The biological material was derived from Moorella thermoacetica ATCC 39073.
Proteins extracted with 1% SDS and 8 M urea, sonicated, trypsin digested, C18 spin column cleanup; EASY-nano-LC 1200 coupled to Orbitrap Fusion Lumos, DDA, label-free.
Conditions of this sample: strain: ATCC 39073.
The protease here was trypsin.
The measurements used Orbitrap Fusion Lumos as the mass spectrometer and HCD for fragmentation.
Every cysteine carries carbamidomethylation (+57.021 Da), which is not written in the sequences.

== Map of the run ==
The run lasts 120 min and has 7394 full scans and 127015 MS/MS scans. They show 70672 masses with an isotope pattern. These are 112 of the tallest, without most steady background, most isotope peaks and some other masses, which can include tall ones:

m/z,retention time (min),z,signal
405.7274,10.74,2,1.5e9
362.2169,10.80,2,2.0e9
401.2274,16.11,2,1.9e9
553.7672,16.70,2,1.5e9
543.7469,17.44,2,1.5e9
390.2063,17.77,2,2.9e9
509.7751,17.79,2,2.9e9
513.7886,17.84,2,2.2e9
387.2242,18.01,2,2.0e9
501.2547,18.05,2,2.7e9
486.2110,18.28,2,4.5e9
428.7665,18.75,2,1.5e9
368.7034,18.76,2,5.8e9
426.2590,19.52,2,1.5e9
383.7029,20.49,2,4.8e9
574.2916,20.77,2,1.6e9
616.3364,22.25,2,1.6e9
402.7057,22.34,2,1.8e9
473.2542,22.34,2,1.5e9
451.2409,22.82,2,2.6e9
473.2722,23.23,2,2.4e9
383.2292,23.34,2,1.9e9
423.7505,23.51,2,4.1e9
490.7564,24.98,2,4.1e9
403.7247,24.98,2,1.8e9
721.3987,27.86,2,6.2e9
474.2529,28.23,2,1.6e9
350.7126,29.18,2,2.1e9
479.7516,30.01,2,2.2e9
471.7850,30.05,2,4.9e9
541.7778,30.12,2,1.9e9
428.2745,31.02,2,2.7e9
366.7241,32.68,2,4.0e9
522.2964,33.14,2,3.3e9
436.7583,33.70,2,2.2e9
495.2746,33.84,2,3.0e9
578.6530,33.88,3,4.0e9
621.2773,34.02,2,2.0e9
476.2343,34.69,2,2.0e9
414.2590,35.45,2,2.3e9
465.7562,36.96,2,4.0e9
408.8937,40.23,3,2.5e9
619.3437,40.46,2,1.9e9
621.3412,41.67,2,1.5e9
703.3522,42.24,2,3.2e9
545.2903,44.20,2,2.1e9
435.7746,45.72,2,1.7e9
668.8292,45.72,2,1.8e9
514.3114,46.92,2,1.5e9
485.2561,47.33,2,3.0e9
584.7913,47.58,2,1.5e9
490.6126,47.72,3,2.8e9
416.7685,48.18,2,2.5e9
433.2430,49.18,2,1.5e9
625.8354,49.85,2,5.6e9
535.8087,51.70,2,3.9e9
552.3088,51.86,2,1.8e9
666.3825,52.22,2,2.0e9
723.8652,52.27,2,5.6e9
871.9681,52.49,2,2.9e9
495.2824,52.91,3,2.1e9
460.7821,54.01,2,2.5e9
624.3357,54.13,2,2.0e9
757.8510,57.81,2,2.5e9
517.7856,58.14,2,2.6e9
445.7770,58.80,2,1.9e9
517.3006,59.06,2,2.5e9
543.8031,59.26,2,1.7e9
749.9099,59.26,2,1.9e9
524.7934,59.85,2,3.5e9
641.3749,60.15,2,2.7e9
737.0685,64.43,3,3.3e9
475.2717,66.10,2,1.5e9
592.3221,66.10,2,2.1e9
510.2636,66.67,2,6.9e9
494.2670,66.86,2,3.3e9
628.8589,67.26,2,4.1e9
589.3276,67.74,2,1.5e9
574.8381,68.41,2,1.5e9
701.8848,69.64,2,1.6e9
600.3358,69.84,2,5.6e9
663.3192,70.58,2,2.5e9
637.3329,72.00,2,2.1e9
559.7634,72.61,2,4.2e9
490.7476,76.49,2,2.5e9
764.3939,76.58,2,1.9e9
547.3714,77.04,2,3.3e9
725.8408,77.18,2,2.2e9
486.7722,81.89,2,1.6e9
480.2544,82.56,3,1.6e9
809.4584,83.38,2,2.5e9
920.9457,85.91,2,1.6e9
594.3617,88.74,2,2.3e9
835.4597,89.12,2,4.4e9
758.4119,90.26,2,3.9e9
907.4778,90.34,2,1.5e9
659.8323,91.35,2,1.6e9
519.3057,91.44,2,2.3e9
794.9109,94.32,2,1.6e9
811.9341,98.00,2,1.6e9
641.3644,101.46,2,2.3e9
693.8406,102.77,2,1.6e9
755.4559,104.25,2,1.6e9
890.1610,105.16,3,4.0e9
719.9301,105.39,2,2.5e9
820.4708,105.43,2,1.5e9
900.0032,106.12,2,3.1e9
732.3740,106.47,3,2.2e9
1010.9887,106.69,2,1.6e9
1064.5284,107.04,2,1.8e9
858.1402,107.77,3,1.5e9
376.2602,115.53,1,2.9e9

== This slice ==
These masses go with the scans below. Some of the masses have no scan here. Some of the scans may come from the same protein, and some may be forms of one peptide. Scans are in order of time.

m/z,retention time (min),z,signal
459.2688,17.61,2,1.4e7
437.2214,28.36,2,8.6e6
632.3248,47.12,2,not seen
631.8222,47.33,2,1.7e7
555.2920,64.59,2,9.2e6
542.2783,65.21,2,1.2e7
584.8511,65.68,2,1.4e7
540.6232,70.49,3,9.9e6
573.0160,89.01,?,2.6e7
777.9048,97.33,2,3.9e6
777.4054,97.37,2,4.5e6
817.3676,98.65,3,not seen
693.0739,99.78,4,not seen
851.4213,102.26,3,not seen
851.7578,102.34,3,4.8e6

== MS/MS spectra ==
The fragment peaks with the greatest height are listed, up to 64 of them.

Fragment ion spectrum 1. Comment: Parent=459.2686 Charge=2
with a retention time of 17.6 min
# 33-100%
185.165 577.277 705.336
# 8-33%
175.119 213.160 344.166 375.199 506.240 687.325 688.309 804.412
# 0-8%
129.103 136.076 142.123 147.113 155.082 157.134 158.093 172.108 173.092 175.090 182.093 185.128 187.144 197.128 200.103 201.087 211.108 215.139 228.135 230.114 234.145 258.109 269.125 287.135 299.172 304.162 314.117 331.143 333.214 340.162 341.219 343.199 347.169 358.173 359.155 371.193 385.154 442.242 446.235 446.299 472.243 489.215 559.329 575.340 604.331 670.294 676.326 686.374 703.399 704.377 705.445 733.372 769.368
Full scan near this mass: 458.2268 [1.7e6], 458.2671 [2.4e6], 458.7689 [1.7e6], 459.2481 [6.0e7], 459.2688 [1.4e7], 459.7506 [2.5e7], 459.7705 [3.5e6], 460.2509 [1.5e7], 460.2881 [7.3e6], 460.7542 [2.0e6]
Explained peaks: {"129.103": "y(1)-H2O", "147.113": "y(1)", "187.144": "a(2)", "197.128": "b(2)-H2O", "215.139": "b(2)", "234.145": "y(2)", "333.214": "y(3)", "343.199": "b(3)", "446.299": "y(4)", "472.243": "b(4)", "575.340": "y(5)", "686.374": "y(6)-NH3", "703.399": "y(6)"}
Proposed peptides:
#1 ITQEIVSK, fairly high, 90%
Source protein: ATP-grasp domain-containing protein (Moth_0753, Q2RKG8)
Probable co-eluting peptide: IVQAMAER (2+, m/z 459.25): y(1) 175.119, b(2) 213.160, y(2) 304.162, b(3) 341.219, y(3) 375.199, y(4) 506.240, y(5) 577.277, y(6) 705.336

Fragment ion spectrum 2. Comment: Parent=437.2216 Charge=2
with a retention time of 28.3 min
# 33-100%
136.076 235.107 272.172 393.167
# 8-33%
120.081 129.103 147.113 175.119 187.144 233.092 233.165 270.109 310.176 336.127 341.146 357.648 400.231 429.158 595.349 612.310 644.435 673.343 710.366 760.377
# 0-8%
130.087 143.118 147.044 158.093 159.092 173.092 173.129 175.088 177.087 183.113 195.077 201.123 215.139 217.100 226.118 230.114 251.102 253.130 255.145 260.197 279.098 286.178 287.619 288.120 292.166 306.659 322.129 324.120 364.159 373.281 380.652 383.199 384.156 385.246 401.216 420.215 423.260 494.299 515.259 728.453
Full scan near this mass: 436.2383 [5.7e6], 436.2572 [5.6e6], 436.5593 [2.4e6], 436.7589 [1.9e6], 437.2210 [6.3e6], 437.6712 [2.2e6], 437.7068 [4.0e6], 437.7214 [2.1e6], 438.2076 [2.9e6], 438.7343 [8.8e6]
Explained peaks: {"129.103": "y(1)-H2O", "130.087": "y(1)-NH3", "136.076": "immonium Y", "147.113": "y(1)", "251.102": "a(2)", "270.109": "int(DTA-H2O)", "279.098": "b(2)", "286.178": "int(TAI)", "288.120": "int(DTA)", "292.166": "y(2)-H2O", "310.176": "y(2)", "423.260": "y(3)", "494.299": "y(4)", "595.349": "y(5)", "710.366": "y(6)"}
Proposed peptides:
#1 YDTAIYK, high, 99%
Source protein: ATP-grasp domain-containing protein (Moth_0753, Q2RKG8)

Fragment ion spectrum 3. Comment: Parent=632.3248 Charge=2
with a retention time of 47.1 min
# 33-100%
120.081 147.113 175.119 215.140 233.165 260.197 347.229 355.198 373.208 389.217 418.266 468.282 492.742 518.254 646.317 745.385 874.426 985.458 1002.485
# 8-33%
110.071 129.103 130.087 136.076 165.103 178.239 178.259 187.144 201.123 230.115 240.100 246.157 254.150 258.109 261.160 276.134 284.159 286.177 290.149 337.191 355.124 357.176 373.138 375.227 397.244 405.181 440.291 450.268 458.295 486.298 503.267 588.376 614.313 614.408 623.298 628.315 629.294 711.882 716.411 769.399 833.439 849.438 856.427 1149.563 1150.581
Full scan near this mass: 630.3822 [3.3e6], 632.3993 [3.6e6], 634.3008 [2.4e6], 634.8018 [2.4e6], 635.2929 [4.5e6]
Explained peaks: {"120.081": "immonium F", "175.119": "y(1)", "230.115": "int(QE-CO)", "233.165": "a(2)", "240.100": "int(QE-H2O)", "258.109": "int(QE)", "261.160": "b(2)", "276.134": "int(FQ)", "290.149": "y(2)", "357.176": "int(QEV)", "389.217": "b(3)", "492.742": "y(8)-H2O 2+", "518.254": "b(4)", "623.298": "prec-NH3 2+", "628.315": "y(5)-H2O", "629.294": "y(5)-NH3", "646.317": "y(5)", "745.385": "b(6)", "856.427": "b(7)-H2O", "874.426": "b(7)", "985.458": "y(8)-NH3", "1002.485": "y(8)", "1149.563": "y(9)"}
Proposed peptides:
#1 LFQEVQEVDR with an M+1 precursor, high, 99%
Source protein: ATP-grasp domain-containing protein (Moth_0753, Q2RKG8)

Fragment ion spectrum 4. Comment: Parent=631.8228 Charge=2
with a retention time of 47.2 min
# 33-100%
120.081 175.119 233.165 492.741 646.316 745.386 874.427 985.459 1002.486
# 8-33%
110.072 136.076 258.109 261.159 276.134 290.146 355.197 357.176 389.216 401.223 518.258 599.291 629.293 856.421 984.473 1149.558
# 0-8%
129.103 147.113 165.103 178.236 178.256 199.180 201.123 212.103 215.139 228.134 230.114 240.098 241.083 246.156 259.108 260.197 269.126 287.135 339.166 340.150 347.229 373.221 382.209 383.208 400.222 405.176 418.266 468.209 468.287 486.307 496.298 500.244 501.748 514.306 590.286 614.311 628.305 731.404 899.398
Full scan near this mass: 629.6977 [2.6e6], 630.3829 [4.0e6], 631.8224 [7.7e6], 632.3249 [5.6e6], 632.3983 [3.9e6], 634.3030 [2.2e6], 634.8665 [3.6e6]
Explained peaks: {"120.081": "immonium F", "175.119": "y(1)", "228.134": "int(VQ)", "230.114": "int(QE-CO)", "233.165": "a(2)", "240.098": "int(QE-H2O)", "258.109": "int(QE)", "261.159": "b(2)", "276.134": "int(FQ)", "290.146": "y(2)", "339.166": "int(QEV-H2O)", "357.176": "int(QEV)", "389.216": "b(3)", "405.176": "int(FQE)", "492.741": "y(8)-H2O 2+", "500.244": "b(4)-H2O", "501.748": "y(8) 2+", "518.258": "b(4)", "628.305": "y(5)-H2O", "629.293": "y(5)-NH3", "646.316": "y(5)", "745.386": "b(6)", "856.421": "b(7)-H2O", "874.427": "b(7)", "984.473": "y(8)-H2O", "985.459": "y(8)-NH3", "1002.486": "y(8)", "1149.558": "y(9)"}
Proposed peptides:
#1 LFQEVQEVDR, high, 99%
Source protein: ATP-grasp domain-containing protein (Moth_0753, Q2RKG8)

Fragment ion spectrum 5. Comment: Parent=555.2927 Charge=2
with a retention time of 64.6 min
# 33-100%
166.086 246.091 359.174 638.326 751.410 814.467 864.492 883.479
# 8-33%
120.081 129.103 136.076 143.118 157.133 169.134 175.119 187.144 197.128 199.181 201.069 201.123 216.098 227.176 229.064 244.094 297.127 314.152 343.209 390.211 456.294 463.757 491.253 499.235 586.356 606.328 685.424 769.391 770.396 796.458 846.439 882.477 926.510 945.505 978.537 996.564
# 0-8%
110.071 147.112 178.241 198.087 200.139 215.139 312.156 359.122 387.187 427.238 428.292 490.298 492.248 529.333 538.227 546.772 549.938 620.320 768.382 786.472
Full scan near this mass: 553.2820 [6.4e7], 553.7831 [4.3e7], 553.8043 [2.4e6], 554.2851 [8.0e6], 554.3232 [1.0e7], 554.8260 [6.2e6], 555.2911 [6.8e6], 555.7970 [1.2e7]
Explained peaks: {"120.081": "immonium F", "175.119": "y(1)", "198.087": "int(SAG-H2O)", "199.181": "int(IL-CO)", "216.098": "int(SAG)", "227.176": "int(IL)", "229.064": "b(2)-NH3", "246.091": "b(2)", "359.174": "b(3)", "390.211": "y(4)", "491.253": "y(5)", "620.320": "y(6)-H2O", "638.326": "y(6)", "751.410": "y(7)", "864.492": "y(8)", "978.537": "y(9)"}
Proposed peptides:
#1 MNILFTSAGR, high, 99%
Source protein: ATP-grasp domain-containing protein (Moth_0753, Q2RKG8)

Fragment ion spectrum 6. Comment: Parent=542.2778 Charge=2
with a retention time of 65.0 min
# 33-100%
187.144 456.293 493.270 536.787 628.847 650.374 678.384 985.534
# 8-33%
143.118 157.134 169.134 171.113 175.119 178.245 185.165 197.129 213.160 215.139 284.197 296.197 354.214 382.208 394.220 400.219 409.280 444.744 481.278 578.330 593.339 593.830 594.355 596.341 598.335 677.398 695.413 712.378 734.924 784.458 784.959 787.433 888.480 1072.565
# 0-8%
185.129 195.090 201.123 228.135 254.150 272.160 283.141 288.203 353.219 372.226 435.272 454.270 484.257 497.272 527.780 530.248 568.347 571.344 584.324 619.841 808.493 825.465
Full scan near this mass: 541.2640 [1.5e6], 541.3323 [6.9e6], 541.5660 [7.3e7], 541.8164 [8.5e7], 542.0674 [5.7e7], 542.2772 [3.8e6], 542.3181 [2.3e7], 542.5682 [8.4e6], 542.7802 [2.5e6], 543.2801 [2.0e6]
Explained peaks: {"175.119": "y(1)", "288.203": "y(2)", "435.272": "y(3)", "598.335": "y(4)", "712.378": "y(5)", "825.465": "y(6)"}
Proposed peptides:
#1 EEINYFIR, fairly high, 90%
Source protein: ATP-grasp domain-containing protein (Moth_0753, Q2RKG8)
Probable co-eluting peptide: TLGGAPVVIVALSPTHGHPALR (4+, m/z 541.57): b(2) 215.139, b(3) 272.160, b(5) 400.219, y(4) 456.293, b(6) 497.272, b(7) 596.341, y(6) 650.374, b(8) 695.413, y(7) 787.433, b(9) 808.493, y(8) 888.480, y(9) 985.534, y(10) 1072.565

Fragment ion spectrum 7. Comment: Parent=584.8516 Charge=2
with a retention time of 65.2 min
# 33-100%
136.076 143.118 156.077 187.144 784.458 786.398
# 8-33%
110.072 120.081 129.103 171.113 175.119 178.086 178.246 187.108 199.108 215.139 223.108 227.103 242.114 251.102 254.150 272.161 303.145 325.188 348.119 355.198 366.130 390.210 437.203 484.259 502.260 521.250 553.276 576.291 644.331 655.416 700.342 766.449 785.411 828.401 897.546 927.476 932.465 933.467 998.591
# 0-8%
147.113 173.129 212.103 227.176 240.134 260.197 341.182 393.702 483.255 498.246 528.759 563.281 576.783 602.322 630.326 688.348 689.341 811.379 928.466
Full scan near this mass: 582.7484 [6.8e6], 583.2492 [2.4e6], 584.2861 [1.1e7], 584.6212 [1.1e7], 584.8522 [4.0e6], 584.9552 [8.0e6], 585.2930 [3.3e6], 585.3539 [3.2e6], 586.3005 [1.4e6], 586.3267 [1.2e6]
Explained peaks: {"129.103": "y(1)-H2O", "143.118": "a(2)", "147.113": "y(1)", "171.113": "b(2)", "254.150": "b(3)-H2O", "260.197": "y(2)", "272.161": "b(3)", "325.188": "int(PNL)", "655.416": "y(6)", "766.449": "y(7)-H2O", "784.458": "y(7)", "897.546": "y(8)", "998.591": "y(9)"}
Proposed peptides:
#1 AVTIEAPNLLK, high, 99%
Source protein: ATP-grasp domain-containing protein (Moth_0753, Q2RKG8)

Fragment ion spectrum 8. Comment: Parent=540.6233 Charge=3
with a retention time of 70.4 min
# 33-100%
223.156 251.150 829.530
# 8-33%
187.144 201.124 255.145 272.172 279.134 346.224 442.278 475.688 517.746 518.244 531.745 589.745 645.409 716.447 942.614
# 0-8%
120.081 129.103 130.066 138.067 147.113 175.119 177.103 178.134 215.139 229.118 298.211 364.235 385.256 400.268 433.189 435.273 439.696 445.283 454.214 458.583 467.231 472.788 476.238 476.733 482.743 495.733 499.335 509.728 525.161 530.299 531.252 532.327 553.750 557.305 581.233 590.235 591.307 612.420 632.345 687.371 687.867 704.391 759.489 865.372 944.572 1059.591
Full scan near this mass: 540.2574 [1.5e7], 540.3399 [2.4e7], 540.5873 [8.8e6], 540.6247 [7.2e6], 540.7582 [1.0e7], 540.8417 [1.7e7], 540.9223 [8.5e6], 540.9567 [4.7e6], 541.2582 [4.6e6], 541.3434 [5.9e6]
Explained peaks: {"120.081": "immonium F", "175.119": "y(1)", "201.124": "a(2)", "229.118": "b(2)", "255.145": "y(2)-NH3", "272.172": "y(2)", "400.268": "y(3)", "472.788": "y(8) 2+", "499.335": "y(4)", "530.299": "y(9) 2+", "612.420": "y(5)", "632.345": "y(11) 2+", "687.371": "y(12)-H2O 2+", "687.867": "y(12)-NH3 2+", "759.489": "y(6)", "944.572": "y(8)", "1059.591": "y(9)"}
Proposed peptides:
#1 DIQGFDGQFIVKPR, high, 99%
Source protein: ATP-grasp domain-containing protein (Moth_0753, Q2RKG8)
Probable co-eluting peptide: HILAIFIPR (2+, m/z 540.34): b(2) 251.150, b(3) 364.235, y(3) 385.256, b(4) 435.273, y(4) 532.327, y(5) 645.409, y(6) 716.447, y(7) 829.530, y(8) 942.614

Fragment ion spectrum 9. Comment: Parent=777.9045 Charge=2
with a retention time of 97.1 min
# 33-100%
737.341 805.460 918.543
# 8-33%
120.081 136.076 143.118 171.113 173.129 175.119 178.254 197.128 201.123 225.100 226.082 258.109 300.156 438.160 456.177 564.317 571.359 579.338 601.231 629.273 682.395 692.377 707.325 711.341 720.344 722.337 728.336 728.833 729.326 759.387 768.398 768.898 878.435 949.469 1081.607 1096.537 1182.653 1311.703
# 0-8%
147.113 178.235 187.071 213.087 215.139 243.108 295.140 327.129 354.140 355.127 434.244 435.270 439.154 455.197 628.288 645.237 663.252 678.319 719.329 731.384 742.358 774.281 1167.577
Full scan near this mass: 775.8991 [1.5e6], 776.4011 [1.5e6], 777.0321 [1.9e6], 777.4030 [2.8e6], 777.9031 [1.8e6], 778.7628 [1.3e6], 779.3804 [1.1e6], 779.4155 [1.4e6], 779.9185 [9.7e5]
Explained peaks: {"120.081": "immonium F", "136.076": "immonium Y", "175.119": "y(1)", "225.100": "b(2)-H2O", "226.082": "b(2)-NH3", "243.108": "b(2)", "354.140": "b(3)-H2O", "355.127": "b(3)-NH3", "435.270": "y(3)", "456.177": "b(4)-NH3", "564.317": "y(4)", "692.377": "y(5)", "768.398": "prec-H2O 2+", "768.898": "prec-NH3 2+", "805.460": "y(6)", "918.543": "y(7)", "1081.607": "y(8)", "1182.653": "y(9)", "1311.703": "y(10)"}
Proposed peptides:
#1 QNETYIIQEFIR with an M+1 precursor, high, 99%
Source protein: ATP-grasp domain-containing protein (Moth_0753, Q2RKG8)

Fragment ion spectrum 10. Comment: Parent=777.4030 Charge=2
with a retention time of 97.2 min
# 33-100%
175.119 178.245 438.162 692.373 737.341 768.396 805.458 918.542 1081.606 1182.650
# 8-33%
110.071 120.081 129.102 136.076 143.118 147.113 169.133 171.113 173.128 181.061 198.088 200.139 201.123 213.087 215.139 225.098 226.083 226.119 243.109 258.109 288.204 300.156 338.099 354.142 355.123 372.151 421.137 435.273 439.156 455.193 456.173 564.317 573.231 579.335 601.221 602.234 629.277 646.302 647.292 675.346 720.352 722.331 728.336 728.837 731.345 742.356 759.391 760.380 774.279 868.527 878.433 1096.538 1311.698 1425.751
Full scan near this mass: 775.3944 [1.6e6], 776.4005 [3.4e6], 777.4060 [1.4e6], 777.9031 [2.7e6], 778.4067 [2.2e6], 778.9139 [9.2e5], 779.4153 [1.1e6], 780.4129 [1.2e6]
Explained peaks: {"120.081": "immonium F", "136.076": "immonium Y", "175.119": "y(1)", "225.098": "b(2)-H2O", "226.083": "b(2)-NH3", "243.109": "b(2)", "258.109": "int(QE)", "288.204": "y(2)", "354.142": "b(3)-H2O", "355.123": "b(3)-NH3", "372.151": "b(3)", "435.273": "y(3)", "455.193": "b(4)-H2O", "456.173": "b(4)-NH3", "564.317": "y(4)", "675.346": "y(5)-NH3", "692.373": "y(5)", "768.396": "prec-H2O 2+", "805.458": "y(6)", "918.542": "y(7)", "1081.606": "y(8)", "1182.650": "y(9)", "1311.698": "y(10)", "1425.751": "y(11)"}
Proposed peptides:
#1 QNETYIIQEFIR, high, 99%
Source protein: ATP-grasp domain-containing protein (Moth_0753, Q2RKG8)

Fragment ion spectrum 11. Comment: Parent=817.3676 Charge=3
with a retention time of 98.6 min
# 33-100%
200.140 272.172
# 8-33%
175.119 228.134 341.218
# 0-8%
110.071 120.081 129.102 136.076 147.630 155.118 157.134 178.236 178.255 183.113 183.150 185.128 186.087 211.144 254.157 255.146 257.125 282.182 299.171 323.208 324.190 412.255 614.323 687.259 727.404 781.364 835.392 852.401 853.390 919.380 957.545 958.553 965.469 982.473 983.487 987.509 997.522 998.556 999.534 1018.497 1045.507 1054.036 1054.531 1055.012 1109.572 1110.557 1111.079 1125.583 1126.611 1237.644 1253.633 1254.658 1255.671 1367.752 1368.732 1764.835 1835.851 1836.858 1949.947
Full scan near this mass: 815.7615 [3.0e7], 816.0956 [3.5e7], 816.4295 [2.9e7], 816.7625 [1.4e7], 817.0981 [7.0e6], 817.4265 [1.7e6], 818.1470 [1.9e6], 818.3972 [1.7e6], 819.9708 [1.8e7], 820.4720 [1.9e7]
Explained peaks: no ion series assigned
Proposed peptides: not identified

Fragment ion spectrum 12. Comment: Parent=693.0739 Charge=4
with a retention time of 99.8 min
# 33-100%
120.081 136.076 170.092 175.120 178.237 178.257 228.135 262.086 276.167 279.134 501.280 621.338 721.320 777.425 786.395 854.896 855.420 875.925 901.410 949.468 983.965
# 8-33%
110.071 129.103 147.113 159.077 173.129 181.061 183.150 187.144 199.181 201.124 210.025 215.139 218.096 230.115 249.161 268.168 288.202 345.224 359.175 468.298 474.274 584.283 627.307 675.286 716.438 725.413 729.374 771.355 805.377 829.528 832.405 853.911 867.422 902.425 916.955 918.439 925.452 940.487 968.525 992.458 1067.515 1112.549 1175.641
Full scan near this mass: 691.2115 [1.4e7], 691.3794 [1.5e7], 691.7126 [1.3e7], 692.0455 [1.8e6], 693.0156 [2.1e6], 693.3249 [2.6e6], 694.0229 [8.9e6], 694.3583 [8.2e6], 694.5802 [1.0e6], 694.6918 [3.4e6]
Explained peaks: no ion series assigned
Proposed peptides: no reliable match
Part of the spectrum fits: LSVFDHGVLYGDGVFEGIR (3+, m/z 694.02): y(1) 175.120, b(2) 201.124, y(2) 288.202, y(3) 345.224, y(5) 621.338, y(7) 777.425, y(9) 949.468, b(9) 968.525

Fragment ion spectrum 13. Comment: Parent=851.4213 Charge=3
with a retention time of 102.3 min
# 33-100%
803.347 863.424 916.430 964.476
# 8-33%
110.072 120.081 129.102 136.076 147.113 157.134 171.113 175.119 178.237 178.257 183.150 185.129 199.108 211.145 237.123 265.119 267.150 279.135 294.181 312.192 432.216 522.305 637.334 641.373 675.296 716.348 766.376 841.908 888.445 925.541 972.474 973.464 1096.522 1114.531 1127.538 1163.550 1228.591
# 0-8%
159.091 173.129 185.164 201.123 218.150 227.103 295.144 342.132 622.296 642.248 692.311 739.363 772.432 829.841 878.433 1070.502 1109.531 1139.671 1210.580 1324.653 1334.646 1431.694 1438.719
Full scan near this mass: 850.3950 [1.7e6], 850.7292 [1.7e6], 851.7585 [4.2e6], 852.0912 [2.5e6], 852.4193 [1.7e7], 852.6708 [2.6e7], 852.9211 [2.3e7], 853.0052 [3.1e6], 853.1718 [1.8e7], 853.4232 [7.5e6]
Explained peaks: {"110.072": "immonium H", "120.081": "immonium F", "136.076": "immonium Y", "171.113": "int(PT-CO)", "173.129": "int(LS-CO)", "175.119": "y(1)", "183.150": "int(IP-CO)", "199.108": "int(PT)", "201.123": "int(LS)", "211.145": "int(IP)", "227.103": "int(PE)", "237.123": "int(TY-CO)", "265.119": "int(TY)", "267.150": "a(2)", "294.181": "int(IPT-H2O)", "295.144": "b(2)", "312.192": "int(IPT)", "342.132": "int(PED)", "432.216": "y(7) 2+", "522.305": "y(4)", "637.334": "y(5)", "675.296": "b(5)", "766.376": "y(6)", "803.347": "b(6)", "863.424": "y(7)", "916.430": "b(7)", "964.476": "y(8)", "1096.522": "b(9)-H2O", "1109.531": "y(9)-H2O", "1114.531": "b(9)", "1127.538": "y(9)", "1210.580": "y(10)-H2O", "1228.591": "y(10)", "1438.719": "y(12)"}
Proposed peptides:
#1 FFNEHQIPTPLTYTPEDFLSR, high, 99%
Source protein: ATP-grasp domain-containing protein (Moth_0753, Q2RKG8)

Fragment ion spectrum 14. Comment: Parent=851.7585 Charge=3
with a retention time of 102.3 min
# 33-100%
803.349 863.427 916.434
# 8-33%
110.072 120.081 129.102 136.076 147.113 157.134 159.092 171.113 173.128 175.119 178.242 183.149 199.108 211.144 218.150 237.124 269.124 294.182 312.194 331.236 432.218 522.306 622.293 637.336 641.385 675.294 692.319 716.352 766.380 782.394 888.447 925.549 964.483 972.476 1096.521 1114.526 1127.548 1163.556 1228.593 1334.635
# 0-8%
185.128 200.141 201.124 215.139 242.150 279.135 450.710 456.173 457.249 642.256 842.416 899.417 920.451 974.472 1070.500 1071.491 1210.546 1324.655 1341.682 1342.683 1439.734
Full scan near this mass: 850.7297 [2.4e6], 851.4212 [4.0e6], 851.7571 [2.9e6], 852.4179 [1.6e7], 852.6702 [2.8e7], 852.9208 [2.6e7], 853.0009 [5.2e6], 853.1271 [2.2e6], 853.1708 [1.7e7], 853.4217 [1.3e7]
Explained peaks: {"110.072": "immonium H", "120.081": "immonium F", "136.076": "immonium Y", "171.113": "int(PT-CO)", "173.128": "int(LS-CO)", "175.119": "y(1)", "183.149": "int(IP-CO)", "199.108": "int(PT)", "201.124": "int(LS)", "211.144": "int(IP)", "215.139": "int(LT)", "242.150": "int(QI)", "294.182": "int(IPT-H2O)", "312.194": "int(IPT)", "432.218": "y(7) 2+", "522.306": "y(4)", "637.336": "y(5)", "675.294": "b(5)", "766.380": "y(6)", "803.349": "b(6)", "863.427": "y(7)", "899.417": "b(7)-NH3", "916.434": "b(7)", "964.483": "y(8)", "1096.521": "b(9)-H2O", "1114.526": "b(9)", "1127.548": "y(9)", "1228.593": "y(10)", "1324.655": "b(11)", "1341.682": "y(11)", "1342.683": "y(11) iso1"}
Proposed peptides:
#1 FFNEHQIPTPLTYTPEDFLSR with an M+1 precursor, high, 99%
Source protein: ATP-grasp domain-containing protein (Moth_0753, Q2RKG8)

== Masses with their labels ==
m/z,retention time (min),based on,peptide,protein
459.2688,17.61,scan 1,ITQEIVSK,ATP-grasp domain-containing protein (Q2RKG8)
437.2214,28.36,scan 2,YDTAIYK,ATP-grasp domain-containing protein (Q2RKG8)
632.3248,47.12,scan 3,LFQEVQEVDR with an M+1 precursor,ATP-grasp domain-containing protein (Q2RKG8)
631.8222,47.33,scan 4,LFQEVQEVDR,ATP-grasp domain-containing protein (Q2RKG8)
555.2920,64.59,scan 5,MNILFTSAGR,ATP-grasp domain-containing protein (Q2RKG8)
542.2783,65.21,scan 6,EEINYFIR,ATP-grasp domain-containing protein (Q2RKG8)
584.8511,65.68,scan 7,AVTIEAPNLLK,ATP-grasp domain-containing protein (Q2RKG8)
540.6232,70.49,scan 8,DIQGFDGQFIVKPR,ATP-grasp domain-containing protein (Q2RKG8)
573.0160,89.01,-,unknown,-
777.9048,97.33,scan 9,QNETYIIQEFIR with an M+1 precursor,ATP-grasp domain-containing protein (Q2RKG8)
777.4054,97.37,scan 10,QNETYIIQEFIR,ATP-grasp domain-containing protein (Q2RKG8)
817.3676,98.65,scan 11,unknown,-
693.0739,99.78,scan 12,unknown,-
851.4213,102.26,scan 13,FFNEHQIPTPLTYTPEDFLSR,ATP-grasp domain-containing protein (Q2RKG8)
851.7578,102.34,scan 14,FFNEHQIPTPLTYTPEDFLSR with an M+1 precursor,ATP-grasp domain-containing protein (Q2RKG8)

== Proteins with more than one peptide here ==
- Scans 1, 2, 3, 4, 5, 6, 7, 8, 9, 10, 13 and 14: 9 peptides of ATP-grasp domain-containing protein (Moth_0753, Q2RKG8). These scans cover residues 1-10, 17-26, 117-151, 166-185, 220-238 and 308-314 of its 326 residues.